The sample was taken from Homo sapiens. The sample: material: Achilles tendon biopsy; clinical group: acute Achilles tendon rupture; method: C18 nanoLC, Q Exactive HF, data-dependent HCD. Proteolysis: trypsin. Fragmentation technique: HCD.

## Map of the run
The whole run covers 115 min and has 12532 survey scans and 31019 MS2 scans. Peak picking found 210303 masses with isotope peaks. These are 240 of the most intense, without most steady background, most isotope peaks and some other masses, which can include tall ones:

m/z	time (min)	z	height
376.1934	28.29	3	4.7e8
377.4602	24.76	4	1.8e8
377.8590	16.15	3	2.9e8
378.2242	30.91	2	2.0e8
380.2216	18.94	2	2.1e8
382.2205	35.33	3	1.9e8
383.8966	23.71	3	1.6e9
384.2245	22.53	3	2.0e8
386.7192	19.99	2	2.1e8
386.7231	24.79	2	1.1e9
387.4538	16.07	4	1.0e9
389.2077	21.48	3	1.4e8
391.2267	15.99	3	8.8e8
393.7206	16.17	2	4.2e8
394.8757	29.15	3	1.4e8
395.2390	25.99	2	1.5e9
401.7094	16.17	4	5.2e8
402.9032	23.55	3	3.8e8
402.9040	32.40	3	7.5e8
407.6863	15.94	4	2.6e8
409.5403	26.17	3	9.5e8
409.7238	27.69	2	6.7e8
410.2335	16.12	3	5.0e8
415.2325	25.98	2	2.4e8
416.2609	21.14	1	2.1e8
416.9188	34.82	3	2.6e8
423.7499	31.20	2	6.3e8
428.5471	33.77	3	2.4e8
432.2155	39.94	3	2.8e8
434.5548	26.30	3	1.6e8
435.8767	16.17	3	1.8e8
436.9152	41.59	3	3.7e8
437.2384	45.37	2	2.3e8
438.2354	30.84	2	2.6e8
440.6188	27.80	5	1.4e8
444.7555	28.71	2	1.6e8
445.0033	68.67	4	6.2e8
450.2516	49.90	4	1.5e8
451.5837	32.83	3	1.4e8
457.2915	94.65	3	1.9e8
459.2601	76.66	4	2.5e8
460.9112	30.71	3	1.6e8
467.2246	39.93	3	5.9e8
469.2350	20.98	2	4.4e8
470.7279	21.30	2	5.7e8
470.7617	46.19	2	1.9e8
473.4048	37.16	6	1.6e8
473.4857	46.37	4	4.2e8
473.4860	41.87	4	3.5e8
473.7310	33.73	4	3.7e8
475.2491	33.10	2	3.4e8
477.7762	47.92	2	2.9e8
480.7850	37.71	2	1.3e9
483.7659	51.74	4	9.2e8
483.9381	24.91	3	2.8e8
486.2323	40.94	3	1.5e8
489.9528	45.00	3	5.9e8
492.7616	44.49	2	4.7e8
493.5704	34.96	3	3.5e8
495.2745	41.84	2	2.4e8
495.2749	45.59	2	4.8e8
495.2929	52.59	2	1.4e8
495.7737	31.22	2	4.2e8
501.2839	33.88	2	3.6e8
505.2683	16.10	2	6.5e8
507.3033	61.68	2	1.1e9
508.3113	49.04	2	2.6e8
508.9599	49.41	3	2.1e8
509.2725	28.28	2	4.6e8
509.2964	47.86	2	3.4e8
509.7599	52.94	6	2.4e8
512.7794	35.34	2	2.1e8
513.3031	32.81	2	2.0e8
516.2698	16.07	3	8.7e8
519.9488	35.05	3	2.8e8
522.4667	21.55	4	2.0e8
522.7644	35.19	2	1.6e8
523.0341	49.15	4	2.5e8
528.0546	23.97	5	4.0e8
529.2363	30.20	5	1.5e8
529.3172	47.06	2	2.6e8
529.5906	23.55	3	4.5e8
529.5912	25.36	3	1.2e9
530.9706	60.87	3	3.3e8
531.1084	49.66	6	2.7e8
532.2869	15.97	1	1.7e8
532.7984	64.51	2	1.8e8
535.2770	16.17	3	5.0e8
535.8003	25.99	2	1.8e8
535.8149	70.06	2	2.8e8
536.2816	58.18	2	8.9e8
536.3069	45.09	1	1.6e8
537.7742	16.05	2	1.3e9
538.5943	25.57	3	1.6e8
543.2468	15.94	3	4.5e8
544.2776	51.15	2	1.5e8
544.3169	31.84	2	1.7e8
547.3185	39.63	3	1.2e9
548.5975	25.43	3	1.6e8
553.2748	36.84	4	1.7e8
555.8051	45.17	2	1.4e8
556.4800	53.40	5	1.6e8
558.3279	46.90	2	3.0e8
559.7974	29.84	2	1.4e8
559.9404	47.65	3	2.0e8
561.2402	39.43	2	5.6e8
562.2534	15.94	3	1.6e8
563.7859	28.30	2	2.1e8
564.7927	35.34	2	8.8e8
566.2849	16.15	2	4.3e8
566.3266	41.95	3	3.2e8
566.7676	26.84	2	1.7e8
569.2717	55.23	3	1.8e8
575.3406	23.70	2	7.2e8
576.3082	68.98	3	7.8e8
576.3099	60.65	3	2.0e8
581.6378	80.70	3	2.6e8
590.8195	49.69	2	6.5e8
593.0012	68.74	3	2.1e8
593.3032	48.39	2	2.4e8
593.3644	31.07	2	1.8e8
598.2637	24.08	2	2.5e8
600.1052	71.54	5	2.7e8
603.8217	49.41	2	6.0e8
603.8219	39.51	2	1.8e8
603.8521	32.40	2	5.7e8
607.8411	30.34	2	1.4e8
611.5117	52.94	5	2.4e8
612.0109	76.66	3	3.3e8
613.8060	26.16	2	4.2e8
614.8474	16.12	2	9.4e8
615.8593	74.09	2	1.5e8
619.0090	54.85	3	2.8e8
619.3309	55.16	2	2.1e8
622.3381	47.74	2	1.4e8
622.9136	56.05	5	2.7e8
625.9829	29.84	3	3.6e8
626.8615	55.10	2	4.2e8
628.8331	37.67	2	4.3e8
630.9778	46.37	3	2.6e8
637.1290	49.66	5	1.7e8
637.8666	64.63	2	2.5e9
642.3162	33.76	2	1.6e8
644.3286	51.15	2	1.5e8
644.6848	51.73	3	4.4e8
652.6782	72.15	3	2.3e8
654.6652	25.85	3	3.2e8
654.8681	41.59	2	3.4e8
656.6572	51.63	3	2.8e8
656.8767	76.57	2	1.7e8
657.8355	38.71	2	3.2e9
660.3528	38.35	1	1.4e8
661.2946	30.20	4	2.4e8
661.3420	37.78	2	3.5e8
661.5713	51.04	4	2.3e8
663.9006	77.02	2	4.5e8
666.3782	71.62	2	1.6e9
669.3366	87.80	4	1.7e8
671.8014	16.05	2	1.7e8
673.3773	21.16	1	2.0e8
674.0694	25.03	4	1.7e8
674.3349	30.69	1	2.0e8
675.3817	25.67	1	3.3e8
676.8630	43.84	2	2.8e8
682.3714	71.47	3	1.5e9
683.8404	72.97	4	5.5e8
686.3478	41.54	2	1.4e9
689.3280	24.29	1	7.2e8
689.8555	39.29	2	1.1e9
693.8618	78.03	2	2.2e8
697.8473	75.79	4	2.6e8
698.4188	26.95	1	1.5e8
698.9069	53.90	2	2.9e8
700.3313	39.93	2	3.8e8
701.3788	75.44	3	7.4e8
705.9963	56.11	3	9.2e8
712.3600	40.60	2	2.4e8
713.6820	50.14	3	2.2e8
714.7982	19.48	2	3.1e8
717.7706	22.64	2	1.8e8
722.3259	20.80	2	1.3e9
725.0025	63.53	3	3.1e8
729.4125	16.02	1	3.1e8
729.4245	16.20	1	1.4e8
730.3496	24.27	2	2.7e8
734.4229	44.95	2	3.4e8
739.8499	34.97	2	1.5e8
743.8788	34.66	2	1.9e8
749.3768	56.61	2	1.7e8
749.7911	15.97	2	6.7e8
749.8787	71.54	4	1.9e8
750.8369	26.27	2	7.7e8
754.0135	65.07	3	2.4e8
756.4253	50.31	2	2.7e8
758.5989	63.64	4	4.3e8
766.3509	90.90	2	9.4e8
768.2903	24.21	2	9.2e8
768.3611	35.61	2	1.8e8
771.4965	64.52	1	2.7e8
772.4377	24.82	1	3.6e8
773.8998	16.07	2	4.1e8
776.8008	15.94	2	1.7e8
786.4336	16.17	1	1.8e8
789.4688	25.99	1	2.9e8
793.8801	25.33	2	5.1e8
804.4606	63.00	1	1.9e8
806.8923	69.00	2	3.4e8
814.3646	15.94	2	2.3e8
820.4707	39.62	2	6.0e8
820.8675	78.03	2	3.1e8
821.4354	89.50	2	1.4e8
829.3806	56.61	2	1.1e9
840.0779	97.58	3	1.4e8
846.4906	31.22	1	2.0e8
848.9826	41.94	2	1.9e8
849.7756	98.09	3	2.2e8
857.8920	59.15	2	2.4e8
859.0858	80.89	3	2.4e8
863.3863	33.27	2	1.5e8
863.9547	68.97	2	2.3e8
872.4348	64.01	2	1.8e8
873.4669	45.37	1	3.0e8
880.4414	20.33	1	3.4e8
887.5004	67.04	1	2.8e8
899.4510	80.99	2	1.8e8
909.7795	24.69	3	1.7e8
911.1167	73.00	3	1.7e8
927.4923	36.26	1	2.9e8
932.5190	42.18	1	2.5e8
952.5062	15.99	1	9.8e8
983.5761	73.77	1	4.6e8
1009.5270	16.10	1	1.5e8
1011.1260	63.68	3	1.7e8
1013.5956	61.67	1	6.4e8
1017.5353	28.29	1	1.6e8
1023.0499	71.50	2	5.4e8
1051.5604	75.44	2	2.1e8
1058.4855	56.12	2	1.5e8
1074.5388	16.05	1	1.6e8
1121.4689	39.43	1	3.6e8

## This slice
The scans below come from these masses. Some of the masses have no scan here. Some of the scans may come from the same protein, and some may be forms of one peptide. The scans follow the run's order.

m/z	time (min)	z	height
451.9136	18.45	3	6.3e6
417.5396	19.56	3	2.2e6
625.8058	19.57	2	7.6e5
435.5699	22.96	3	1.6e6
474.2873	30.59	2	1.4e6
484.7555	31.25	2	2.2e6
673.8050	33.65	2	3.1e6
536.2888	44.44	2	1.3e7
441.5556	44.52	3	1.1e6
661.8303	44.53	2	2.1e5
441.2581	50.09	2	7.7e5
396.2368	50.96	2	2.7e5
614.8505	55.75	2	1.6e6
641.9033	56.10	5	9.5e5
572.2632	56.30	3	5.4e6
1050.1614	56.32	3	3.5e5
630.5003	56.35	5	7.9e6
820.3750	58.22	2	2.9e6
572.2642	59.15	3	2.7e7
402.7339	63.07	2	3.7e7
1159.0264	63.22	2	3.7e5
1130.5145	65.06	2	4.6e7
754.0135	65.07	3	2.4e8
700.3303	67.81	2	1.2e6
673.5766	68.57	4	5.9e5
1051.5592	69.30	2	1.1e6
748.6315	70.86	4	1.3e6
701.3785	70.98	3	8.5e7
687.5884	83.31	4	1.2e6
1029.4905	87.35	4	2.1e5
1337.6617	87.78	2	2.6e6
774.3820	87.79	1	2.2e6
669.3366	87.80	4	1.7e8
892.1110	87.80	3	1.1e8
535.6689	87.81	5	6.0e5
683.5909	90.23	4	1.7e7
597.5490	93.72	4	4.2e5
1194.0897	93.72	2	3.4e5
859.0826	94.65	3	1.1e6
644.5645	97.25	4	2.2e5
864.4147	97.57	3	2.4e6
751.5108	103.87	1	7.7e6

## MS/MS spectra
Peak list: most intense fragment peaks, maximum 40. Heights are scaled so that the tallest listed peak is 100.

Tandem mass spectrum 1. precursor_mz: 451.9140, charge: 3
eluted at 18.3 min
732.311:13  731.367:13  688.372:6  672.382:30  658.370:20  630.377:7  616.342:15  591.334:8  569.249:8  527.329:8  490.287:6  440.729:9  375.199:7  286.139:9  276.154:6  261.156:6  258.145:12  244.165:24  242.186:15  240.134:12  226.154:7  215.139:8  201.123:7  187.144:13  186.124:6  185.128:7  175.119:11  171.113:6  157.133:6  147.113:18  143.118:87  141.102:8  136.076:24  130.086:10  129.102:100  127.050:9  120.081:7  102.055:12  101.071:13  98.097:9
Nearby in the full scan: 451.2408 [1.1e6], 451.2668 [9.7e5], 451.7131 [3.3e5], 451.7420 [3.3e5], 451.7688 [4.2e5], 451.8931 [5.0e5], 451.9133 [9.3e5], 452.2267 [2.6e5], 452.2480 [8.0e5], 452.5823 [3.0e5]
Match: [Carbamidomethyl]-LAKTYETTLEK
Confidence: tentative, 45%
Other candidates: LAK[Carbamidomethyl]TYETTLEK, speculative, 15%; LAKTYE[Carbamidomethyl]TTLEK, speculative, 5%
The fragments leave the site open.
Explained peaks, assuming the first: 147.113 = y1, 276.154 = y2, 490.287 = y4, 591.334 = y5, 171.113 = b1, 129.102 = y1-H2O, 130.086 = y1-NH3, 258.145 = y2-H2O, 616.342 = b5-H2O, 143.118 = a1, 102.055 = Imm-E, 136.076 = Imm-Y

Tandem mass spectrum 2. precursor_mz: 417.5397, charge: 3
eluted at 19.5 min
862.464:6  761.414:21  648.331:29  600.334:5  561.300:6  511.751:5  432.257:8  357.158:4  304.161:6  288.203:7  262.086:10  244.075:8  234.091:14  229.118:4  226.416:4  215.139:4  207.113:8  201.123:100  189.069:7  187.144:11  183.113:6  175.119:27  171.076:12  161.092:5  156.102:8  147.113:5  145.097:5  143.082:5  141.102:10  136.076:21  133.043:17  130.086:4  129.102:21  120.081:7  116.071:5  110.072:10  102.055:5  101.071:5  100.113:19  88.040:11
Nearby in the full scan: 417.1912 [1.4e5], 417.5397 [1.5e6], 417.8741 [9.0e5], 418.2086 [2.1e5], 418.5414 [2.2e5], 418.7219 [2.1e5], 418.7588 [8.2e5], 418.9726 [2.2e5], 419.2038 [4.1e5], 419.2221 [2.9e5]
Match: DIC[Carbamidomethyl]TLSEKER
Confidence: firm, 99%
Explained peaks: 175.119 = y1, 304.161 = y2, 432.257 = y3, 561.300 = y4, 648.331 = y5, 761.414 = y6, 862.464 = y7, 511.751 = y8++, 229.118 = b2, 88.040 = a1, 201.123 = a2, 187.144 = internal TL-CO, 215.139 = internal TL, 234.091 = internal C[Carbamidomethyl]T-CO, 244.075 = internal C[Carbamidomethyl]T-H2O, 262.086 = internal C[Carbamidomethyl]T, 102.055 = Imm-E, 133.043 = Imm-C(cam)

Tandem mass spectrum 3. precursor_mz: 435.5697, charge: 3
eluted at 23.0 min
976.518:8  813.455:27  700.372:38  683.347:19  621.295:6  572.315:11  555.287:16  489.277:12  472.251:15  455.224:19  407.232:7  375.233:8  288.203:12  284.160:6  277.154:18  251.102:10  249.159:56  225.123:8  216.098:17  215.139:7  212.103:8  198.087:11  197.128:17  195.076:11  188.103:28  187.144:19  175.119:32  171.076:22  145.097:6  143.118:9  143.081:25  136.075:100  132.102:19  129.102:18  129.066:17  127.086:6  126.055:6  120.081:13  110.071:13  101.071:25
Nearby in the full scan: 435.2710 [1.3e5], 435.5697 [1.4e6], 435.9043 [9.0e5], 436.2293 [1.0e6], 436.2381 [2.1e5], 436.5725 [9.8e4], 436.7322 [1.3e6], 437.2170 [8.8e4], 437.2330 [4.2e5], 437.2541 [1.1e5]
Match: NTLYLQT[Dehydrated]NSLR
Confidence: good, 90%
Explained peaks: 175.119 = y1, 288.203 = y2, 375.233 = y3, 489.277 = y4, 572.315 = y5, 700.372 = y6, 813.455 = y7, 407.232 = y7++, 976.518 = y8, 216.098 = b2, 472.251 = y4-NH3, 555.287 = y5-NH3, 683.347 = y6-NH3, 198.087 = b2-H2O, 188.103 = a2, 187.144 = internal TL-CO, 197.128 = internal TL-H2O, 212.103 = internal QT[Dehydrated], 215.139 = internal TL, 249.159 = internal LY-CO, 277.154 = internal LY, 101.071 = Imm-Q, 136.075 = Imm-Y

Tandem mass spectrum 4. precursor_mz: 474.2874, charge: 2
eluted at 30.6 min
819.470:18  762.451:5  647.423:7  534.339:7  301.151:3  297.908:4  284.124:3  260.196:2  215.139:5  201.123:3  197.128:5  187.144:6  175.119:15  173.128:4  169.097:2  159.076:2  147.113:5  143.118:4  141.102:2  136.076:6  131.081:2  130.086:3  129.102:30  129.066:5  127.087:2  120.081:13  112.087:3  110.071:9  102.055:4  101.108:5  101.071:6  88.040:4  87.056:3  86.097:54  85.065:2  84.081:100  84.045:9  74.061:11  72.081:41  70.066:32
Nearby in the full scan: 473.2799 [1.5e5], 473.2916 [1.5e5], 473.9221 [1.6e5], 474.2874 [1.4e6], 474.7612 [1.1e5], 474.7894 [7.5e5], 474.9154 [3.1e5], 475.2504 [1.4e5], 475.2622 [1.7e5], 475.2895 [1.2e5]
Match: KGDIFLVR
Confidence: firm, 99%
Explained peaks: 175.119 = y1, 534.339 = y4, 647.423 = y5, 762.451 = y6, 819.470 = y7, 301.151 = b3, 169.097 = b2-NH3, 284.124 = b3-NH3, 101.108 = a1, 72.081 = Imm-V, 84.081 = Imm-K-NH3, 86.097 = Imm-L/I, 88.040 = Imm-D, 112.087 = Imm-R-NH3, 120.081 = Imm-F

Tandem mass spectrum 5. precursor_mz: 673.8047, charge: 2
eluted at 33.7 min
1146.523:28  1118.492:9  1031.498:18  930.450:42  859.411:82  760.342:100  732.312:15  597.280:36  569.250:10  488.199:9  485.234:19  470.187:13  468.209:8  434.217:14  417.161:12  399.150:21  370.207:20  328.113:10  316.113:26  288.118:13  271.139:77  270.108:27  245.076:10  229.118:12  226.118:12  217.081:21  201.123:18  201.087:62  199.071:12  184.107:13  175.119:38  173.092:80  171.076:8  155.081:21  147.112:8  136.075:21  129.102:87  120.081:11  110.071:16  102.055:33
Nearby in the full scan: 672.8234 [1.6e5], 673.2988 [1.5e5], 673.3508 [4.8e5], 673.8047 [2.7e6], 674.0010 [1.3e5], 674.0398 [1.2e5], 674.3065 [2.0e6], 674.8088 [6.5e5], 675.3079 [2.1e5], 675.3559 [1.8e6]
Match: AEDTAVYYC[Carbamidomethyl]VR
Confidence: firm, 99%
Explained peaks: 175.119 = y1, 434.217 = y3, 597.280 = y4, 760.342 = y5, 859.411 = y6, 930.450 = y7, 1031.498 = y8, 1146.523 = y9, 201.087 = b2, 316.113 = b3, 417.161 = b4, 488.199 = b5, 399.150 = b4-H2O, 470.187 = b5-H2O, 569.250 = b6-H2O, 732.312 = b7-H2O, 173.092 = a2, 288.118 = a3, 199.071 = internal DT-H2O, 217.081 = internal DT, 245.076 = internal ED, 102.055 = Imm-E, 136.075 = Imm-Y

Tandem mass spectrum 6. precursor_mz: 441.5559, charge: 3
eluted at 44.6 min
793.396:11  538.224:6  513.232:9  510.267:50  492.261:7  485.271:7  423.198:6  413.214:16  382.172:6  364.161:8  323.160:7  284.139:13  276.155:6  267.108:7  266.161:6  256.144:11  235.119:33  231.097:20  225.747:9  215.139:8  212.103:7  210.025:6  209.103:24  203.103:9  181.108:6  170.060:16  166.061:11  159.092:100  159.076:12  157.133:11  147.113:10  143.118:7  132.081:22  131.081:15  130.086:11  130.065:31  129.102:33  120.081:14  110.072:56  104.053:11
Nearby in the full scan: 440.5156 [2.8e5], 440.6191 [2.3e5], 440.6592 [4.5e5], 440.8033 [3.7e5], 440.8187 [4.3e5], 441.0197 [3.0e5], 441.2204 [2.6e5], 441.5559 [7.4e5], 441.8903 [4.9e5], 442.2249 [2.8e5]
Match: WTELPWPHEK
Confidence: firm, 99%
Explained peaks: 147.113 = y1, 276.155 = y2, 413.214 = y3, 510.267 = y4, 793.396 = y6, 129.102 = y1-H2O, 130.086 = y1-NH3, 492.261 = y4-H2O, 203.103 = internal TE-CO, 231.097 = internal TE, 235.119 = internal PH, 256.144 = internal PW-CO, 267.108 = internal HE, 284.139 = internal PW, 364.161 = internal PHE, 110.072 = Imm-H, 159.092 = Imm-W

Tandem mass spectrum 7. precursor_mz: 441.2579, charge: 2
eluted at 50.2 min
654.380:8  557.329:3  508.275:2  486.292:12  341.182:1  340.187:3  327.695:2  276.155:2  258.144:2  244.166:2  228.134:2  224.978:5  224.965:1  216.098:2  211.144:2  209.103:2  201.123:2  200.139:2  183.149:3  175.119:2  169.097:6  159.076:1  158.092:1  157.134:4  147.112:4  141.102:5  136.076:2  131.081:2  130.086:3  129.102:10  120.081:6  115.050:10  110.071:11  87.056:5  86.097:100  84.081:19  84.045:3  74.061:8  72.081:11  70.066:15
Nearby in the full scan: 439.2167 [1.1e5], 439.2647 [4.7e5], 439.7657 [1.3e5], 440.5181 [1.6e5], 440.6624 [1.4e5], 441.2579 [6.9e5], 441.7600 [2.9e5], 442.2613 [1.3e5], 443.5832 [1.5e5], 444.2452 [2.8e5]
Match: NIPLAPEK
Confidence: tentative, 50%
Explained peaks: 147.112 = y1, 276.155 = y2, 557.329 = y5, 654.380 = y6, 327.695 = y6++, 228.134 = b2, 129.102 = y1-H2O, 130.086 = y1-NH3, 258.144 = y2-H2O, 87.056 = a1, 200.139 = a2, 141.102 = internal AP-CO, 169.097 = internal AP, 183.149 = internal IP-CO, 211.144 = internal IP, 508.275 = internal PLAPE, 70.066 = Imm-P, 84.045 = Imm-E-H2O, 84.081 = Imm-K-NH3, 86.097 = Imm-L/I

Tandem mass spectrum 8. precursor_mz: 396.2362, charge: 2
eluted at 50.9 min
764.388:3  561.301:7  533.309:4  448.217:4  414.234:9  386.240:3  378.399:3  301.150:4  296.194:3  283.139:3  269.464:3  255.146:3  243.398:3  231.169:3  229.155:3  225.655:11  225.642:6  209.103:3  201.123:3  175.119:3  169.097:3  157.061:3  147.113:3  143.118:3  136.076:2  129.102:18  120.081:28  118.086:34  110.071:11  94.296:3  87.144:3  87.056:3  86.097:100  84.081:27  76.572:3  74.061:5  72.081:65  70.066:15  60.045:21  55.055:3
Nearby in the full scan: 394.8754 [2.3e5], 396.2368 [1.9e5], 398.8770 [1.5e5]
Match: KGDIFLV
Confidence: good, 95%
Explained peaks: 118.086 = y1, 231.169 = y2, 301.150 = b3, 414.234 = b4, 561.301 = b5, 169.097 = b2-NH3, 283.139 = b3-H2O, 386.240 = a4, 533.309 = a5, 72.081 = Imm-V, 84.081 = Imm-K-NH3, 86.097 = Imm-L/I, 120.081 = Imm-F

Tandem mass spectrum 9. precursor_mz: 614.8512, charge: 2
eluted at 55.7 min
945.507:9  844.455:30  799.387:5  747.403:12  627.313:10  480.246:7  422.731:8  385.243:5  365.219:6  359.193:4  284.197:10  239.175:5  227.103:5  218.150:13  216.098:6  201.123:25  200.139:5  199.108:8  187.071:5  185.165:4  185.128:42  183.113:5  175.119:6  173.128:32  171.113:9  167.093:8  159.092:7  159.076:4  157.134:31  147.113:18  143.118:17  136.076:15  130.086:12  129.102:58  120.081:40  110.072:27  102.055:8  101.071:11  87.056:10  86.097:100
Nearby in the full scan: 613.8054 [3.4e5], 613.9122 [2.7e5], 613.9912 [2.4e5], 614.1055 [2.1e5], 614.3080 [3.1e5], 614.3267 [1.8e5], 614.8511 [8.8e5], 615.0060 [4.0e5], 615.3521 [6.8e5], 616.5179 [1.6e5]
Match: ALVTPPAVFDAK
Confidence: firm, 99%
Explained peaks: 147.113 = y1, 218.150 = y2, 480.246 = y4, 747.403 = y7, 844.455 = y8, 422.731 = y8++, 945.507 = y9, 185.128 = b2, 284.197 = b3, 385.243 = b4, 129.102 = y1-H2O, 130.086 = y1-NH3, 200.139 = y2-H2O, 201.123 = y2-NH3, 157.134 = a2, 143.118 = internal AV-CO, 159.076 = internal DA-CO, 171.113 = internal AV, 187.071 = internal DA, 199.108 = internal TP, 365.219 = internal PPAV, 627.313 = internal PPAVFD, 86.097 = Imm-L/I, 120.081 = Imm-F

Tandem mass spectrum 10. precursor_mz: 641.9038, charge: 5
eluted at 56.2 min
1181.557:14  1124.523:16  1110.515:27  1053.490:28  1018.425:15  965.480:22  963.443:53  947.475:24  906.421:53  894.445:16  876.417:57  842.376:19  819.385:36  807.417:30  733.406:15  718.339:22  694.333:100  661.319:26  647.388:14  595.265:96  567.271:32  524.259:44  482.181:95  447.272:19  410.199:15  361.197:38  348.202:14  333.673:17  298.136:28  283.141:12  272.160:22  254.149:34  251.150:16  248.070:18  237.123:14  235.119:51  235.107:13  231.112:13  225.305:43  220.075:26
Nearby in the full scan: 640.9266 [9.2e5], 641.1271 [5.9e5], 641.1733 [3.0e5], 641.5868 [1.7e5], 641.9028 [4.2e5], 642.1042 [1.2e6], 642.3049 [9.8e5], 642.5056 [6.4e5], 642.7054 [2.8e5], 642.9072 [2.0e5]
Match: C[Carbamidomethyl]SPHLVLSALTSDNH[Carbamidomethyl]GATYAFSGTHYWR
Confidence: tentative, 45%
Other candidates: C[Carbamidomethyl]SPHLVLSALTSD[Carbamidomethyl]NHGATYAFSGTHYWR, speculative, 10%; C[Carbamidomethyl]SPHLVLSALTSDNHGATYAFSGTH[Carbamidomethyl]YWR, speculative, 5%
The fragments leave the site open.
Explained peaks, assuming the first: 361.197 = y2, 524.259 = y3, 661.319 = y4, 819.385 = y6, 410.199 = y6++, 906.421 = y7, 1053.490 = y8, 1124.523 = y9, 248.070 = b2, 482.181 = b4, 595.265 = b5, 298.136 = b5++, 694.333 = b6, 807.417 = b7, 894.445 = b8, 965.480 = b9, 718.339 = b20+++, 947.475 = b9-H2O, 220.075 = a2, 567.271 = a5, 235.107 = internal YA, 235.119 = internal PH, 251.150 = internal HL, 254.149 = internal LSA-H2O, 272.160 = internal LSA, 348.202 = internal PHL, 447.272 = internal PHLV, 647.388 = internal PHLVLS

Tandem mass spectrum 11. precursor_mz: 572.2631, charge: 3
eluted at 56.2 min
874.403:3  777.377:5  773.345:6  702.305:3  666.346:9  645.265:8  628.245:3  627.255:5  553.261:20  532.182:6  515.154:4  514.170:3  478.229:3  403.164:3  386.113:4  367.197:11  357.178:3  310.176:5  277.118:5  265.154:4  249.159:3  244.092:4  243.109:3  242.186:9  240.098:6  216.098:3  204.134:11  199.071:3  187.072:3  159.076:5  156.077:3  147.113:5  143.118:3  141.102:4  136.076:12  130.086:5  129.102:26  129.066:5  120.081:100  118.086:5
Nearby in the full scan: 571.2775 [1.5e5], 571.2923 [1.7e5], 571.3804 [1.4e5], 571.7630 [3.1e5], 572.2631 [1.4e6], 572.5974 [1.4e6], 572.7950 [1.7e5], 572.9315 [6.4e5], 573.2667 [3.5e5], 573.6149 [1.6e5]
Match: QNC[Carbamidomethyl]ELFEQLGE[Carbamidomethyl]YK
Confidence: fair, 70%
Explained peaks: 147.113 = y1, 310.176 = y2, 553.261 = y4, 666.346 = y5, 243.109 = b2, 532.182 = b4, 645.265 = b5, 129.102 = y1-H2O, 130.086 = y1-NH3, 478.229 = y3-H2O, 777.377 = y6-NH3, 386.113 = b3-NH3, 514.170 = b4-H2O, 515.154 = b4-NH3, 627.255 = b5-H2O, 628.245 = b5-NH3, 216.098 = internal GE[Carbamidomethyl]-CO, 244.092 = internal GE[Carbamidomethyl], 277.118 = internal FE, 357.178 = internal LGE[Carbamidomethyl], 403.164 = internal C[Carbamidomethyl]EL, 120.081 = Imm-F, 136.076 = Imm-Y

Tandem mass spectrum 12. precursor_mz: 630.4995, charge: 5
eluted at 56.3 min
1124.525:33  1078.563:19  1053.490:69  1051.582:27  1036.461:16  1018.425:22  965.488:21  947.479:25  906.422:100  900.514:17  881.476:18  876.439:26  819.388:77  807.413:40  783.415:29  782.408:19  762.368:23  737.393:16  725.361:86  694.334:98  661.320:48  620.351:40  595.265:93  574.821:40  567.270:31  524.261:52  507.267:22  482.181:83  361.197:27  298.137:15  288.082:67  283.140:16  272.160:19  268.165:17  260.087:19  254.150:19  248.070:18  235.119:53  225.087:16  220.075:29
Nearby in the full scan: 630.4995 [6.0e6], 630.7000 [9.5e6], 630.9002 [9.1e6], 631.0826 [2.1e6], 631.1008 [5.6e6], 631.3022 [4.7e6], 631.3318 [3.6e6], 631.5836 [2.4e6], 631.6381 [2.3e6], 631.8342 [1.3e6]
Match: C[Carbamidomethyl]SPHLVLSALTSDNHGATYAFSGTHYWR
Confidence: firm, 99%
Explained peaks: 361.197 = y2, 524.261 = y3, 661.320 = y4, 762.368 = y5, 819.388 = y6, 906.422 = y7, 1053.490 = y8, 1124.525 = y9, 248.070 = b2, 482.181 = b4, 595.265 = b5, 298.137 = b5++, 694.334 = b6, 807.413 = b7, 965.488 = b9, 1078.563 = b10, 1036.461 = y8-NH3, 876.439 = b8-H2O, 947.479 = b9-H2O, 220.075 = a2, 567.270 = a5, 235.119 = internal PH, 254.150 = internal LSA-H2O, 272.160 = internal LSA

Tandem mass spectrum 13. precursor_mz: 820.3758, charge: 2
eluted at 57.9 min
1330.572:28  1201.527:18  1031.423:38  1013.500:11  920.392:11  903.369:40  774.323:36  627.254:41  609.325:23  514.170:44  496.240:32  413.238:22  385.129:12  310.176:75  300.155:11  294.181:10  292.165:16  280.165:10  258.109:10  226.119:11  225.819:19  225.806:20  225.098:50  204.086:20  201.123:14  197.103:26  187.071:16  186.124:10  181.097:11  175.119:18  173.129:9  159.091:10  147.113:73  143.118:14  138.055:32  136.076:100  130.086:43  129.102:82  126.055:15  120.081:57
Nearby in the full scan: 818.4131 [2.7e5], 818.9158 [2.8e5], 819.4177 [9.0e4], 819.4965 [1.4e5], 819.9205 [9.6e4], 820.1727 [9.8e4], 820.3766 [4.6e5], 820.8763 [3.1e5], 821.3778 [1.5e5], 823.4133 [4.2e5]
Match: QNC[Carbamidomethyl]E[Dehydrated]LFEQLGEYK
Confidence: tentative, 60%
Other candidates: QNC[Carbamidomethyl]ELFE[Dehydrated]QLGEYK, speculative, 20%
The fragments leave the site open.
Explained peaks, assuming the first: 147.113 = y1, 310.176 = y2, 496.240 = y4, 609.325 = y5, 1013.500 = y8, 514.170 = b4, 627.254 = b5, 774.323 = b6, 903.369 = b7, 1031.423 = b8, 1201.527 = b10, 1330.572 = b11, 129.102 = y1-H2O, 130.086 = y1-NH3, 292.165 = y2-H2O, 225.098 = b2-H2O, 385.129 = b3-H2O, 187.071 = internal GE, 258.109 = internal EQ, 300.155 = internal LGE, 120.081 = Imm-F, 136.076 = Imm-Y

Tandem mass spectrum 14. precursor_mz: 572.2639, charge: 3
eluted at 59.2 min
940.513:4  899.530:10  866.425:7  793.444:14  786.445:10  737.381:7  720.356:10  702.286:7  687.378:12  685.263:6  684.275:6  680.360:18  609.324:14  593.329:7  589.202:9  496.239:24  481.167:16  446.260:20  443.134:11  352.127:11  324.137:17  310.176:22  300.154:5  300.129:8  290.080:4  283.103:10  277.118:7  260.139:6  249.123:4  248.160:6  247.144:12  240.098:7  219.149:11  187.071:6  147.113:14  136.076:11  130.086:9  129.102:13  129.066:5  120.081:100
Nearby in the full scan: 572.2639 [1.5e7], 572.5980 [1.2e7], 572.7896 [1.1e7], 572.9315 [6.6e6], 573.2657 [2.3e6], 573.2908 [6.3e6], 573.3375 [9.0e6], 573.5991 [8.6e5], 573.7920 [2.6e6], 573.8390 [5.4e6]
Match: [Carbamidomethyl]-QNC[Carbamidomethyl]ELFEQLGEYK
Confidence: tentative, 60%
Explained peaks: 147.113 = y1, 310.176 = y2, 496.239 = y4, 609.324 = y5, 737.381 = y6, 866.425 = y7, 300.129 = b2, 589.202 = b4, 702.286 = b5, 129.102 = y1-H2O, 130.086 = y1-NH3, 720.356 = y6-NH3, 283.103 = b2-NH3, 443.134 = b3-NH3, 684.275 = b5-H2O, 685.263 = b5-NH3, 187.071 = internal GE, 249.123 = internal FE-CO, 277.118 = internal FE, 290.080 = internal C[Carbamidomethyl]E, 300.154 = internal LGE, 120.081 = Imm-F, 136.076 = Imm-Y

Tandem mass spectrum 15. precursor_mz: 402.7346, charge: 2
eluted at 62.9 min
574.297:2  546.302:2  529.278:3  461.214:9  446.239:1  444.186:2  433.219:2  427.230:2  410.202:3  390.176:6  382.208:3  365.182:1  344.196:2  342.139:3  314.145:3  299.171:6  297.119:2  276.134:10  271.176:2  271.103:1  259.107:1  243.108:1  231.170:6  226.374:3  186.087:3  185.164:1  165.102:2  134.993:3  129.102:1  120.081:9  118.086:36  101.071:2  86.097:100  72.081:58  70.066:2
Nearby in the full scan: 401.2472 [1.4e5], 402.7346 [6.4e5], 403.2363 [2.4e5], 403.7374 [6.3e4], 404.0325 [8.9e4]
Match: FQNALLV
Confidence: tentative, 50%
Other candidates: FQNALIV, tentative, 50%
The I/L forms fit the peaks equally well.
Explained peaks, assuming the first: 118.086 = y1, 231.170 = y2, 276.134 = b2, 390.176 = b3, 461.214 = b4, 574.297 = b5, 259.107 = b2-NH3, 444.186 = b4-NH3, 433.219 = a4, 546.302 = a5, 186.087 = internal NA, 243.108 = internal QN, 299.171 = internal NAL, 314.145 = internal QNA, 427.230 = internal QNAL, 72.081 = Imm-V, 86.097 = Imm-L/I, 101.071 = Imm-Q, 120.081 = Imm-F

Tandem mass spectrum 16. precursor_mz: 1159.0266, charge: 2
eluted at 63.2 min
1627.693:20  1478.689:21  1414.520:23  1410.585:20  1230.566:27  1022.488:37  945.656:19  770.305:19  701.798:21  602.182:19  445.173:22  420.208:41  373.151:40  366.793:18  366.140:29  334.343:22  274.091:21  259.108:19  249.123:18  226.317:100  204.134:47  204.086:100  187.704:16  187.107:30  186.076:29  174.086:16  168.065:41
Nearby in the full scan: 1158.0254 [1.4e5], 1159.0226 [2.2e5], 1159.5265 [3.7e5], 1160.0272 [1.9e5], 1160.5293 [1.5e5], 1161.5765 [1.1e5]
Match: EFNAETFTFHADIC[Carbamidomethyl]TLSEK[Carbamidomethyl]
Confidence: speculative, 35%
Explained peaks: 204.134 = y1, 420.208 = y3, 1022.488 = y8, 1230.566 = y10, 1478.689 = y12, 1410.585 = b12, 187.107 = y1-NH3, 259.108 = b2-H2O, 373.151 = b3-H2O, 445.173 = b4-NH3, 249.123 = a2

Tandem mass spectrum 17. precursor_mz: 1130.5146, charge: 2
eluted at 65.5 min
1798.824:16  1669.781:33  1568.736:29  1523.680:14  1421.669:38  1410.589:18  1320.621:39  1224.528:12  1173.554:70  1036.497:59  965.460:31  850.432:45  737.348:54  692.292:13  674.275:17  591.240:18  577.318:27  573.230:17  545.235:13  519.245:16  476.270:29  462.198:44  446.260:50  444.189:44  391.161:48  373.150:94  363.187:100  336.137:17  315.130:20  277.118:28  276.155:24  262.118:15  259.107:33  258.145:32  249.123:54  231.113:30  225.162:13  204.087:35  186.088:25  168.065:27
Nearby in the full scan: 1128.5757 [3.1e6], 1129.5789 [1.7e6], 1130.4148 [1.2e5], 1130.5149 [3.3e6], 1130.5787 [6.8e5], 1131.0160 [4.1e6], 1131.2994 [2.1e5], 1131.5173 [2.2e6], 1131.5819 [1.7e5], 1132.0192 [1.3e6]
Match: EFNAETFTFHADIC[Carbamidomethyl]TLSEK
Confidence: firm, 99%
Explained peaks: 276.155 = y2, 363.187 = y3, 476.270 = y4, 577.318 = y5, 737.348 = y6, 850.432 = y7, 965.460 = y8, 1036.497 = y9, 1173.554 = y10, 1320.621 = y11, 1421.669 = y12, 1568.736 = y13, 1669.781 = y14, 1798.824 = y15, 277.118 = b2, 391.161 = b3, 462.198 = b4, 591.240 = b5, 692.292 = b6, 1224.528 = b10, 1410.589 = b12, 1523.680 = b13, 258.145 = y2-H2O, 259.107 = b2-H2O, 373.150 = b3-H2O, 444.189 = b4-H2O, 573.230 = b5-H2O, 674.275 = b6-H2O, 249.123 = a2, 186.088 = internal NA, 262.118 = internal FN, 315.130 = internal NAE

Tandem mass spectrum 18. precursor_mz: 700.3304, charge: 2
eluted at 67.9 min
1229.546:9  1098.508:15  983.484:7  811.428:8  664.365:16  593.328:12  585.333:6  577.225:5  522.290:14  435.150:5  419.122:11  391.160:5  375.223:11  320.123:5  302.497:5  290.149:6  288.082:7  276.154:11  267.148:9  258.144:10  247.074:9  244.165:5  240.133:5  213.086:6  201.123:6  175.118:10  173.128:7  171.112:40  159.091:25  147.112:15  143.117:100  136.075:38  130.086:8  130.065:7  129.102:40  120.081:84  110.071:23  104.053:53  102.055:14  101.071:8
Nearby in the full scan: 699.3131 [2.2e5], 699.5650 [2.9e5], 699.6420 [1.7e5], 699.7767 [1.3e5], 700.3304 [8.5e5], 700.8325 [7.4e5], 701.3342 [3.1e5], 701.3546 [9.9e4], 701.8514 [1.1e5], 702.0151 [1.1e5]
Match: AVMDD[Carbamidomethyl]FAAFVEK
Confidence: fair, 70%
Explained peaks: 147.112 = y1, 276.154 = y2, 375.223 = y3, 522.290 = y4, 593.328 = y5, 664.365 = y6, 811.428 = y7, 983.484 = y8, 1098.508 = y9, 1229.546 = y10, 171.112 = b2, 129.102 = y1-H2O, 130.086 = y1-NH3, 258.144 = y2-H2O, 143.117 = a2, 247.074 = internal MD, 288.082 = internal DD[Carbamidomethyl], 290.149 = internal FAA, 320.123 = internal D[Carbamidomethyl]F, 391.160 = internal D[Carbamidomethyl]FA, 419.122 = internal MDD[Carbamidomethyl], 435.150 = internal DD[Carbamidomethyl]F, 102.055 = Imm-E, 104.053 = Imm-M, 120.081 = Imm-F

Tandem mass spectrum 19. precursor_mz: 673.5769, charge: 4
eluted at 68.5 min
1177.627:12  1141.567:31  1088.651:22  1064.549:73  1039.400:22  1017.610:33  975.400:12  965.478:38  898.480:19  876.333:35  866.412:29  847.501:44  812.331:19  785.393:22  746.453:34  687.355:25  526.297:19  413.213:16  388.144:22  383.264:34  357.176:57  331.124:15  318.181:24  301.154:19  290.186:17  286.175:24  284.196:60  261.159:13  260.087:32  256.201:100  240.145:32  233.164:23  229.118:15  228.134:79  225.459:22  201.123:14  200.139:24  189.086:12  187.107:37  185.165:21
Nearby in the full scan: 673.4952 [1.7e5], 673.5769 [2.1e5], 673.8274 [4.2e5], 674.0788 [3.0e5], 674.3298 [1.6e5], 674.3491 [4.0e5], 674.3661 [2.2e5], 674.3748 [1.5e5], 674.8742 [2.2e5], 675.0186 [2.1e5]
Match: RM[Oxidation]PC[Carbamidomethyl]AEDYLSVVLN[Deamidated]QLC[Carbamidomethyl]VLHEK
Confidence: fair, 65%
Other candidates: RM[Oxidation]PC[Carbamidomethyl]AEDYLSVVLNQ[Deamidated]LC[Carbamidomethyl]VLHEK, speculative, 15%; RMP[Oxidation]C[Carbamidomethyl]AEDYLSVVLNQ[Deamidated]LC[Carbamidomethyl]VLHEK, speculative, 10%
The fragments leave the site open.
Explained peaks, assuming the first: 413.213 = y3, 526.297 = y4, 785.393 = y6, 898.480 = y7, 1141.567 = y9, 687.355 = y17+++, 876.333 = b7, 1039.400 = b8, 240.145 = b2-CH4SO, 812.331 = b7-CH4SO, 975.400 = b8-CH4SO

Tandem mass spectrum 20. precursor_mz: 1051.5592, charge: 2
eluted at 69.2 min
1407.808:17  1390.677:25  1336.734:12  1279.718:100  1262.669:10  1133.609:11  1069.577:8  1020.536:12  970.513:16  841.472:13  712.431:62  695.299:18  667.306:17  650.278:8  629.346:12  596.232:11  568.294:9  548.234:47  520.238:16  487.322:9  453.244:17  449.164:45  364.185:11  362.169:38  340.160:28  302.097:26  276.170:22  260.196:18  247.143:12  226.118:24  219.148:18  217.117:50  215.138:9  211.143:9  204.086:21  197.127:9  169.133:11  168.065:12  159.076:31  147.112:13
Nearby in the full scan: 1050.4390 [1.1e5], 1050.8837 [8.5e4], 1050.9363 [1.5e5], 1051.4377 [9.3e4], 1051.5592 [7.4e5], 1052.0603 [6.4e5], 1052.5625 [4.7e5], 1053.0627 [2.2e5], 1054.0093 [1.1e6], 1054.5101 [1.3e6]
Match: VFDE[Carbamidomethyl]FKPLVEEPQNLIK
Confidence: fair, 70%
Explained peaks: 147.112 = y1, 260.196 = y2, 487.322 = y4, 712.431 = y6, 841.472 = y7, 970.513 = y8, 1069.577 = y9, 1279.718 = y11, 1407.808 = y12, 247.143 = b2, 362.169 = b3, 548.234 = b4, 695.299 = b5, 1390.677 = b11, 219.148 = a2, 520.238 = a4, 667.306 = a5, 211.143 = internal PL, 226.118 = internal PQ, 276.170 = internal FK, 302.097 = internal DE[Carbamidomethyl], 340.160 = internal PQN, 449.164 = internal FDE[Carbamidomethyl], 453.244 = internal PQNL, 568.294 = internal PLVEE, 596.232 = internal FDE[Carbamidomethyl]F

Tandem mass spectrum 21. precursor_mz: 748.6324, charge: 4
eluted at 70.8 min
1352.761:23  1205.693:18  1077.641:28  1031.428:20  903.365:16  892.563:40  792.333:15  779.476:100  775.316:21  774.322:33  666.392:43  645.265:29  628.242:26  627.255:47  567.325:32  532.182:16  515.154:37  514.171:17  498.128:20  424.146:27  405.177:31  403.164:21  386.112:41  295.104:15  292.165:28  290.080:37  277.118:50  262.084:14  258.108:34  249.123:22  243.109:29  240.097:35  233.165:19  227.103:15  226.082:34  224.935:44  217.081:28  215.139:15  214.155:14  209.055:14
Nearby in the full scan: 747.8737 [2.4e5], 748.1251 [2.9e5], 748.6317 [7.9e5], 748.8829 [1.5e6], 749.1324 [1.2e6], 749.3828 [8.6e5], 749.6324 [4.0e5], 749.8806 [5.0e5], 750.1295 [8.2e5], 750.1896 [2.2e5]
Match: QNC[Carbamidomethyl]ELFEQLGEYKFQNALLVRYTK
Confidence: good, 90%
Explained peaks: 567.325 = y4, 666.392 = y5, 779.476 = y6, 892.563 = y7, 1077.641 = y9, 1205.693 = y10, 1352.761 = y11, 243.109 = b2, 532.182 = b4, 645.265 = b5, 792.333 = b6, 226.082 = b2-NH3, 386.112 = b3-NH3, 514.171 = b4-H2O, 515.154 = b4-NH3, 627.255 = b5-H2O, 628.242 = b5-NH3, 774.322 = b6-H2O, 903.365 = b7-H2O, 1031.428 = b8-H2O, 240.097 = internal EQ-H2O, 249.123 = internal FE-CO, 258.108 = internal EQ, 262.084 = internal C[Carbamidomethyl]E-CO, 277.118 = internal FE, 290.080 = internal C[Carbamidomethyl]E, 292.165 = internal YK, 403.164 = internal C[Carbamidomethyl]EL, 405.177 = internal FEQ

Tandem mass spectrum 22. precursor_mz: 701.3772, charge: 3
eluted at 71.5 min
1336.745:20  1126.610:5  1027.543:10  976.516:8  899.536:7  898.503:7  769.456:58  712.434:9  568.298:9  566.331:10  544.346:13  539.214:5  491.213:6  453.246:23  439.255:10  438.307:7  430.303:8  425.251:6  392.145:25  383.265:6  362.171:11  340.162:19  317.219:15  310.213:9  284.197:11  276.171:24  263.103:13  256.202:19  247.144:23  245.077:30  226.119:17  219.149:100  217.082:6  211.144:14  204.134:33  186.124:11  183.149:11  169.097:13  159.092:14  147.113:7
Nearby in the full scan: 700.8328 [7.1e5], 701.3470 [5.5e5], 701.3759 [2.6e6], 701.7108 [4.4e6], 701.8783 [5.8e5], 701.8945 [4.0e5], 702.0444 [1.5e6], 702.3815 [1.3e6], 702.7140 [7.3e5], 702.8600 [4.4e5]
Match: no reliable match

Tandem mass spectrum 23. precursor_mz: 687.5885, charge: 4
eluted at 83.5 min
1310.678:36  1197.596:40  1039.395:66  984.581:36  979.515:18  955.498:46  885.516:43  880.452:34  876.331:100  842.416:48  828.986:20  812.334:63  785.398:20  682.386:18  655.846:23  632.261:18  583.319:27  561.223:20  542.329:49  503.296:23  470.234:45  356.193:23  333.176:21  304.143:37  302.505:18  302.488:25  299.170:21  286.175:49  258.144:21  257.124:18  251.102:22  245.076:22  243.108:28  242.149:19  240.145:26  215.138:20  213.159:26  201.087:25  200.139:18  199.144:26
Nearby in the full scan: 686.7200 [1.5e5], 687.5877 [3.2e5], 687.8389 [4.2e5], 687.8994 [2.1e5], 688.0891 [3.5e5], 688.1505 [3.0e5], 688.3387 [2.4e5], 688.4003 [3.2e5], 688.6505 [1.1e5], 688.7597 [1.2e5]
Match: RM[Oxidation]PC[Carbamidomethyl]AEDYLSVVLNQLC[Carbamidomethyl]VLH[Carbamidomethyl]EK
Confidence: tentative, 55%
Other candidates: RM[Oxidation]PC[Carbamidomethyl]AEDYLSVVLNQLC[Carbamidomethyl]VLHE[Carbamidomethyl]K, speculative, 15%
The fragments leave the site open.
Explained peaks, assuming the first: 470.234 = y3, 583.319 = y4, 682.386 = y5, 842.416 = y6, 955.498 = y7, 1197.596 = y9, 1310.678 = y10, 655.846 = y10++, 304.143 = b2, 561.223 = b4, 632.261 = b5, 876.331 = b7, 1039.395 = b8, 258.144 = y2-H2O, 240.145 = b2-CH4SO, 812.334 = b7-CH4SO, 199.144 = internal VV, 201.087 = internal AE, 213.159 = internal VL, 242.149 = internal QL, 243.108 = internal NQ, 245.076 = internal ED, 286.175 = internal SVV, 356.193 = internal LNQ

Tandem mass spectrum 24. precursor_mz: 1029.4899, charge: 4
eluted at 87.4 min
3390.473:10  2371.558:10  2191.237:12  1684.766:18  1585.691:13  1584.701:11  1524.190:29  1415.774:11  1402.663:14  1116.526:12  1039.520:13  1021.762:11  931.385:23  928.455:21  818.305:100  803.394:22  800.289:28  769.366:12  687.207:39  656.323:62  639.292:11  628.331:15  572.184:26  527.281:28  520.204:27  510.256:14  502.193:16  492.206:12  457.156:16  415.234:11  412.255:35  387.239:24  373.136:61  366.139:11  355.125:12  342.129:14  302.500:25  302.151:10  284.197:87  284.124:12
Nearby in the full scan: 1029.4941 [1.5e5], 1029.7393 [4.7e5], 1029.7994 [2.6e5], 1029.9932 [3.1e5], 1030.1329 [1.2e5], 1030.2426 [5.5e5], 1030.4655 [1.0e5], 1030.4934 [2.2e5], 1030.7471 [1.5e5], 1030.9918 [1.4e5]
Match: [Carbamidomethyl]-LLQDEFPGIPSPLDAAVEC[Carbamidomethyl]HRGEC[Carbamidomethyl]QAEGVLFFQGDR
Confidence: tentative, 40%
Explained peaks: 769.366 = y6, 284.197 = b2, 412.255 = b3, 527.281 = b4, 656.323 = b5, 803.394 = b6, 510.256 = b4-NH3, 639.292 = b5-NH3, 628.331 = a5, 302.151 = internal FPG, 355.125 = internal QDE-H2O, 373.136 = internal QDE, 415.234 = internal FPGI, 520.204 = internal QDEF

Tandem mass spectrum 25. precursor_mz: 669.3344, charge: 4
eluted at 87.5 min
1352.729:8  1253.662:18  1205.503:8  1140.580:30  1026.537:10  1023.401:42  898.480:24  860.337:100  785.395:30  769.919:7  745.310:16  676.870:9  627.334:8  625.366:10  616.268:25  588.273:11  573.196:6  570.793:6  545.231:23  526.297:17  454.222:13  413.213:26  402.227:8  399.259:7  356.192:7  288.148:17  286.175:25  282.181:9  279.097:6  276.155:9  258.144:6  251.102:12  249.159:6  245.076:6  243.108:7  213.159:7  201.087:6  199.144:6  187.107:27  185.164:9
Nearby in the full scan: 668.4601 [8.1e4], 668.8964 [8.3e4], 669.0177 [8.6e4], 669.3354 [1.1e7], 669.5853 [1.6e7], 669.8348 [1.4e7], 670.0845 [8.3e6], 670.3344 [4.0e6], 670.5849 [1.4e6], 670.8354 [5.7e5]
Match: RMPC[Carbamidomethyl]AEDYLSVVLNQLC[Carbamidomethyl]VLHEK
Confidence: firm, 99%
Explained peaks: 276.155 = y2, 413.213 = y3, 526.297 = y4, 625.366 = y5, 785.395 = y6, 898.480 = y7, 1026.537 = y8, 1140.580 = y9, 570.793 = y9++, 1253.662 = y10, 627.334 = y10++, 1352.729 = y11, 676.870 = y11++, 769.919 = y13++, 288.148 = b2, 545.231 = b4, 616.268 = b5, 745.310 = b6, 860.337 = b7, 1023.401 = b8, 258.144 = y2-H2O, 1205.503 = b10-H2O, 588.273 = a5, 185.164 = internal VL-CO, 187.107 = internal SV, 199.144 = internal VV, 201.087 = internal AE, 213.159 = internal VL, 243.108 = internal NQ, 245.076 = internal ED, 251.102 = internal DY-CO, 279.097 = internal DY, 286.175 = internal SVV, 356.192 = internal LNQ, 399.259 = internal LSVV, 573.196 = internal PC[Carbamidomethyl]AED

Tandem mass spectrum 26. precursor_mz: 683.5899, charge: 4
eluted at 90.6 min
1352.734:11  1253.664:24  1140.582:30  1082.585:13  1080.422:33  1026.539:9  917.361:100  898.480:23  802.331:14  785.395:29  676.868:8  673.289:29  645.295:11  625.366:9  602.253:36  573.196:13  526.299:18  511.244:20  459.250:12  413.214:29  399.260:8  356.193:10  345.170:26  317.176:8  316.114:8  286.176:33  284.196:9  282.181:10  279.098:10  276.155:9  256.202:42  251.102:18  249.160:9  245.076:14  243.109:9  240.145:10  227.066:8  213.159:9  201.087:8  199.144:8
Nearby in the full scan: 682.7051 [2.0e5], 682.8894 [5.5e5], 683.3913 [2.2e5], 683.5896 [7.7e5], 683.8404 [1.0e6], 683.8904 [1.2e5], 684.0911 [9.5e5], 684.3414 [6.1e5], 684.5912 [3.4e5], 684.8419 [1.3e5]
Compared with scan 25, this peptide measures about 57.02 Da heavier. Recurring here: that scan's y5, y6, y7, y8, y9, y10, y11 and y11++. Moved by the same mass: scan 25's b2 to 345.170, b4 to 602.253, b5 to 673.289, b6 to 802.331, b7 to 917.361.
Match: [Carbamidomethyl]-RMPC[Carbamidomethyl]AEDYLSVVLNQLC[Carbamidomethyl]VLHEK
Confidence: fair, 70%
Explained peaks: 276.155 = y2, 413.214 = y3, 526.299 = y4, 625.366 = y5, 785.395 = y6, 898.480 = y7, 1026.539 = y8, 1140.582 = y9, 1253.664 = y10, 1352.734 = y11, 676.868 = y11++, 345.170 = b2, 602.253 = b4, 673.289 = b5, 802.331 = b6, 917.361 = b7, 1080.422 = b8, 317.176 = a2, 645.295 = a5, 199.144 = internal VV, 201.087 = internal AE, 213.159 = internal VL, 227.066 = internal ED-H2O, 243.109 = internal NQ, 245.076 = internal ED, 251.102 = internal DY-CO, 279.098 = internal DY, 286.176 = internal SVV, 316.114 = internal AED, 356.193 = internal LNQ, 399.260 = internal LSVV, 573.196 = internal PC[Carbamidomethyl]AED

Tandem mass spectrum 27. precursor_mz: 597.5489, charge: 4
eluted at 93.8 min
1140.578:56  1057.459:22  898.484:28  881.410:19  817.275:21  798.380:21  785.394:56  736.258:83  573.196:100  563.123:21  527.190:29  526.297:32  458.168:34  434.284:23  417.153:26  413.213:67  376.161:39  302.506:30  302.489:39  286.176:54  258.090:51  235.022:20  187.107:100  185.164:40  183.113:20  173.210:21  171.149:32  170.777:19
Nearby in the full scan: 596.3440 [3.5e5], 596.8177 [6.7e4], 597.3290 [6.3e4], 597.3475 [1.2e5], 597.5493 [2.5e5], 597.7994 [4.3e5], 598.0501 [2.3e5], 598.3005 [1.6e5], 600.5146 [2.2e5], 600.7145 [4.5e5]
Compared with scan 25, the neutral mass is about 287.14 Da lighter. The peaks in common include that scan's y3, y4, y6, y7 and y9. Moved by the same mass: that scan's b4 to 258.090 (b2 here), b6 to 458.168 (b4 here), b7 to 573.196 (b5 here), b8 to 736.258 (b6 here).
Match: PC[Carbamidomethyl]AEDYLSVVLNQLC[Carbamidomethyl]VLHEK
Confidence: good, 90%
Explained peaks: 413.213 = y3, 526.297 = y4, 785.394 = y6, 898.484 = y7, 1140.578 = y9, 258.090 = b2, 458.168 = b4, 573.196 = b5, 736.258 = b6, 187.107 = internal SV, 286.176 = internal SVV

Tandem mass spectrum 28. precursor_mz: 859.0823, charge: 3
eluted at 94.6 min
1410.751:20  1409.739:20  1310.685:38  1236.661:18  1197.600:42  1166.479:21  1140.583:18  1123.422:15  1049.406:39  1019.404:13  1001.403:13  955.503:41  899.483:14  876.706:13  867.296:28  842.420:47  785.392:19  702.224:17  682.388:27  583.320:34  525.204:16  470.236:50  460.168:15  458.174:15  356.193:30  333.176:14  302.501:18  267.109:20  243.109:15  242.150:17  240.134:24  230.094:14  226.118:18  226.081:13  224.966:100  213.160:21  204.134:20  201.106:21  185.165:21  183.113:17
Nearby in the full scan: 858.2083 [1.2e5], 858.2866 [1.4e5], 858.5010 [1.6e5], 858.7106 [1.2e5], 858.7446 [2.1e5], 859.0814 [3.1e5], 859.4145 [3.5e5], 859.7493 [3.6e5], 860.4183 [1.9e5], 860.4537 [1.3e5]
Match: MPC[Carbamidomethyl]AEDYLSVVLNQLC[Carbamidomethyl]VLHEK[Carbamidomethyl]
Confidence: tentative, 50%
Other candidates: MPC[Carbamidomethyl]AEDYLSVVLNQLC[Carbamidomethyl]VLHE[Carbamidomethyl]K, speculative, 20%; MPC[Carbamidomethyl]AEDYLSVVLNQLC[Carbamidomethyl]VLH[Carbamidomethyl]EK, speculative, 5%
The fragments leave the site open.
Explained peaks, assuming the first: 204.134 = y1, 333.176 = y2, 470.236 = y3, 583.320 = y4, 682.388 = y5, 842.420 = y6, 955.503 = y7, 1197.600 = y9, 1310.685 = y10, 1409.739 = y11, 460.168 = b4, 867.296 = b7, 1166.479 = b10, 1049.406 = b9-H2O, 201.106 = a2, 185.165 = internal VL-CO, 213.160 = internal VL, 242.150 = internal QL, 243.109 = internal NQ, 267.109 = internal HE, 356.193 = internal LNQ, 1410.751 = y11 isotope

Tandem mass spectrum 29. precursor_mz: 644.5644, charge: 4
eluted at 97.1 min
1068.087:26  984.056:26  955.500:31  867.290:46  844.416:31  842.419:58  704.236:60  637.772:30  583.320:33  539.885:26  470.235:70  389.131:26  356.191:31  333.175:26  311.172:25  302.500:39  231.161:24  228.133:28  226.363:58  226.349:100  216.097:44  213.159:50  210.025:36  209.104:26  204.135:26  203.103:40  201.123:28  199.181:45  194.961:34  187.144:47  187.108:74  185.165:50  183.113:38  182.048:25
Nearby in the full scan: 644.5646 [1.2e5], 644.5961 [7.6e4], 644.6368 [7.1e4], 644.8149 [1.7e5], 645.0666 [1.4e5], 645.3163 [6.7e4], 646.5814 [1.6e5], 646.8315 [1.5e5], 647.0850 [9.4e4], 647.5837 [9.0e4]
Match: MPC[Carbamidomethyl]AEDYLSVVLNQLC[Carbamidomethyl]VLHE[Carbamidomethyl]K
Confidence: speculative, 20%
Other candidates: MPC[Carbamidomethyl]AEDYLSVVLNQLC[Carbamidomethyl]VLH[Carbamidomethyl]EK, speculative, 10%; MPC[Carbamidomethyl]AEDYLSVVLNQLC[Carbamidomethyl]VLHEK[Carbamidomethyl], speculative, 10%
The fragments leave the site open.
Explained peaks, assuming the first: 333.175 = y2, 470.235 = y3, 583.320 = y4, 228.133 = y5+++, 842.419 = y6, 955.500 = y7, 389.131 = b3, 704.236 = b6, 867.290 = b7, 356.191 = internal LNQ

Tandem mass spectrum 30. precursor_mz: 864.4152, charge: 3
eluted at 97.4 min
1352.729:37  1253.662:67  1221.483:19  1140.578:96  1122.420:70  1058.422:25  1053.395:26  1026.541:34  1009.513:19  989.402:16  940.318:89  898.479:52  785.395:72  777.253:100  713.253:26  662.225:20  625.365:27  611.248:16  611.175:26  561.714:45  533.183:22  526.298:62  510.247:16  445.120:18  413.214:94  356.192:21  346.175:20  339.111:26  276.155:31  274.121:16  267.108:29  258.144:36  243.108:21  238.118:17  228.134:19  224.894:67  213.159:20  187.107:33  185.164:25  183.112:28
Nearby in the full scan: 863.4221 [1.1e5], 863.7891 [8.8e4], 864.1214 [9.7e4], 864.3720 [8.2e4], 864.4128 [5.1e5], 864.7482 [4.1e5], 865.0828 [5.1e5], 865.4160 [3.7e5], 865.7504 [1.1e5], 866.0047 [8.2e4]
Match: [Carbamidomethyl]-M[Oxidation]PC[Carbamidomethyl]AEDYLSVVLNQLC[Carbamidomethyl]VLHEK
Confidence: tentative, 40%
Other candidates: [Carbamidomethyl]-MP[Oxidation]C[Carbamidomethyl]AEDYLSVVLNQLC[Carbamidomethyl]VLHEK, speculative, 30%
The fragments leave the site open.
Explained peaks, assuming the first: 276.155 = y2, 413.214 = y3, 526.298 = y4, 625.365 = y5, 785.395 = y6, 898.479 = y7, 1026.541 = y8, 1140.578 = y9, 1253.662 = y10, 1352.729 = y11, 533.183 = b4, 662.225 = b5, 777.253 = b6, 940.318 = b7, 1053.395 = b8, 258.144 = y2-H2O, 1009.513 = y8-NH3, 238.118 = b2-CH4SO, 713.253 = b6-CH4SO, 989.402 = b8-CH4SO, 1122.420 = b9-H2O, 1221.483 = b10-H2O, 274.121 = a2, 185.164 = internal VL-CO, 187.107 = internal SV, 213.159 = internal VL, 228.134 = internal LN, 243.108 = internal NQ, 267.108 = internal HE, 356.192 = internal LNQ, 510.247 = internal C[Carbamidomethyl]VLH

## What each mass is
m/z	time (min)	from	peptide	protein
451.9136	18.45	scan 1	[Carbamidomethyl]-LAKTYETTLEK (only a guess)	ALB, if the peptide is right
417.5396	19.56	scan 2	DIC[Carbamidomethyl]TLSEKER	ALB
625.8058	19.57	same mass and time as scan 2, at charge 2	DIC[Carbamidomethyl]TLSEKER	ALB
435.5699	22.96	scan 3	NTLYLQT[Dehydrated]NSLR	IGHV3-35
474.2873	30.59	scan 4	KGDIFLVR	VCP
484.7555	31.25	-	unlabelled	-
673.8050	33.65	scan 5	AEDTAVYYC[Carbamidomethyl]VR	IGHV3-35
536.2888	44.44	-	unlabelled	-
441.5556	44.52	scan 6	WTELPWPHEK	HPX
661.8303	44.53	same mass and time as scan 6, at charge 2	WTELPWPHEK	HPX
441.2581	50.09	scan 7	NIPLAPEK (uncertain)	AFF2, if the peptide is right
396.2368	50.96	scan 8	KGDIFLV	VCP (or a close relative)
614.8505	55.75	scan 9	ALVTPPAVFDAK	ANXA3
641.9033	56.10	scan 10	C[Carbamidomethyl]SPHLVLSALTSDNH[Carbamidomethyl]GATYAFSGTHYWR (only a guess)	HPX, if the peptide is right
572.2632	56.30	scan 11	QNC[Carbamidomethyl]ELFEQLGE[Carbamidomethyl]YK (uncertain)	ALB, if the peptide is right
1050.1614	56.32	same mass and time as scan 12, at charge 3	C[Carbamidomethyl]SPHLVLSALTSDNHGATYAFSGTHYWR	HPX
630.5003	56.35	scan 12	C[Carbamidomethyl]SPHLVLSALTSDNHGATYAFSGTHYWR	HPX
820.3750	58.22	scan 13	QNC[Carbamidomethyl]E[Dehydrated]LFEQLGEYK (site uncertain)	ALB
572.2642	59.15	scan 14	[Carbamidomethyl]-QNC[Carbamidomethyl]ELFEQLGEYK (uncertain)	ALB, if the peptide is right
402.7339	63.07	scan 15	FQNALLV (I or L uncertain)	ALB
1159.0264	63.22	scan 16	EFNAETFTFHADIC[Carbamidomethyl]TLSEK[Carbamidomethyl] (only a guess)	ALB, if the peptide is right
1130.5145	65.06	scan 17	EFNAETFTFHADIC[Carbamidomethyl]TLSEK	ALB
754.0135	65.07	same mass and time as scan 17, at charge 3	EFNAETFTFHADIC[Carbamidomethyl]TLSEK	ALB
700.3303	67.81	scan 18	AVMDD[Carbamidomethyl]FAAFVEK (uncertain)	ALB, if the peptide is right
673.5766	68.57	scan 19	RM[Oxidation]PC[Carbamidomethyl]AEDYLSVVLN[Deamidated]QLC[Carbamidomethyl]VLHEK (site uncertain)	ALB
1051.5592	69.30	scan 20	VFDE[Carbamidomethyl]FKPLVEEPQNLIK (uncertain)	ALB, if the peptide is right
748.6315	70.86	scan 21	QNC[Carbamidomethyl]ELFEQLGEYKFQNALLVRYTK	ALB
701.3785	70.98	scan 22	unlabelled	-
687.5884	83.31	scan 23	RM[Oxidation]PC[Carbamidomethyl]AEDYLSVVLNQLC[Carbamidomethyl]VLH[Carbamidomethyl]EK (uncertain)	ALB, if the peptide is right
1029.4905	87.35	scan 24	[Carbamidomethyl]-LLQDEFPGIPSPLDAAVEC[Carbamidomethyl]HRGEC[Carbamidomethyl]QAEGVLFFQGDR (only a guess)	HPX, if the peptide is right
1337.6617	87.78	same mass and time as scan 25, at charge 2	RMPC[Carbamidomethyl]AEDYLSVVLNQLC[Carbamidomethyl]VLHEK	ALB
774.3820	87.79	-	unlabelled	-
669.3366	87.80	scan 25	RMPC[Carbamidomethyl]AEDYLSVVLNQLC[Carbamidomethyl]VLHEK	ALB
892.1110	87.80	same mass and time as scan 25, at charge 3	RMPC[Carbamidomethyl]AEDYLSVVLNQLC[Carbamidomethyl]VLHEK	ALB
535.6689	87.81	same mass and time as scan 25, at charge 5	RMPC[Carbamidomethyl]AEDYLSVVLNQLC[Carbamidomethyl]VLHEK	ALB
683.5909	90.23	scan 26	[Carbamidomethyl]-RMPC[Carbamidomethyl]AEDYLSVVLNQLC[Carbamidomethyl]VLHEK (uncertain)	ALB, if the peptide is right
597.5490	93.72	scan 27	PC[Carbamidomethyl]AEDYLSVVLNQLC[Carbamidomethyl]VLHEK	ALB
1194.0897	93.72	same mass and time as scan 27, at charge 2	PC[Carbamidomethyl]AEDYLSVVLNQLC[Carbamidomethyl]VLHEK	ALB
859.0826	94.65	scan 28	MPC[Carbamidomethyl]AEDYLSVVLNQLC[Carbamidomethyl]VLHEK[Carbamidomethyl] (only a guess)	ALB, if the peptide is right
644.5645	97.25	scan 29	MPC[Carbamidomethyl]AEDYLSVVLNQLC[Carbamidomethyl]VLHE[Carbamidomethyl]K (only a guess)	ALB, if the peptide is right
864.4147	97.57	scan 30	[Carbamidomethyl]-M[Oxidation]PC[Carbamidomethyl]AEDYLSVVLNQLC[Carbamidomethyl]VLHEK (only a guess)	ALB, if the peptide is right
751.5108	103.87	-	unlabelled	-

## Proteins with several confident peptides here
- Scans 2, 13, 15, 17, 19, 21, 25 and 27: 7 peptides of Albumin (ALB, P02768). These scans cover residues 414-437, 469-490 and 525-545 of its 609 residues. Scans 1, 11, 14, 16, 18, 20, 23, 26, 28, 29 and 30 may belong here too.
- Scans 3 and 5: 2 peptides of Probable non-functional immunoglobulin heavy variable 3-35 (IGHV3-35, A0A0C4DH35). These scans cover residues 96-117 of its 117 residues.
- Scans 4 and 8: 2 peptides of Transitional endoplasmic reticulum ATPase (VCP, P55072). These scans cover residues 148-155 of its 806 residues. 1 of the peptides could also come from a close relative.
- Scans 6 and 12: 2 peptides of Hemopexin (HPX, P02790). These scans cover residues 257-284 and 393-402 of its 462 residues. Scans 10 and 24 may belong here too.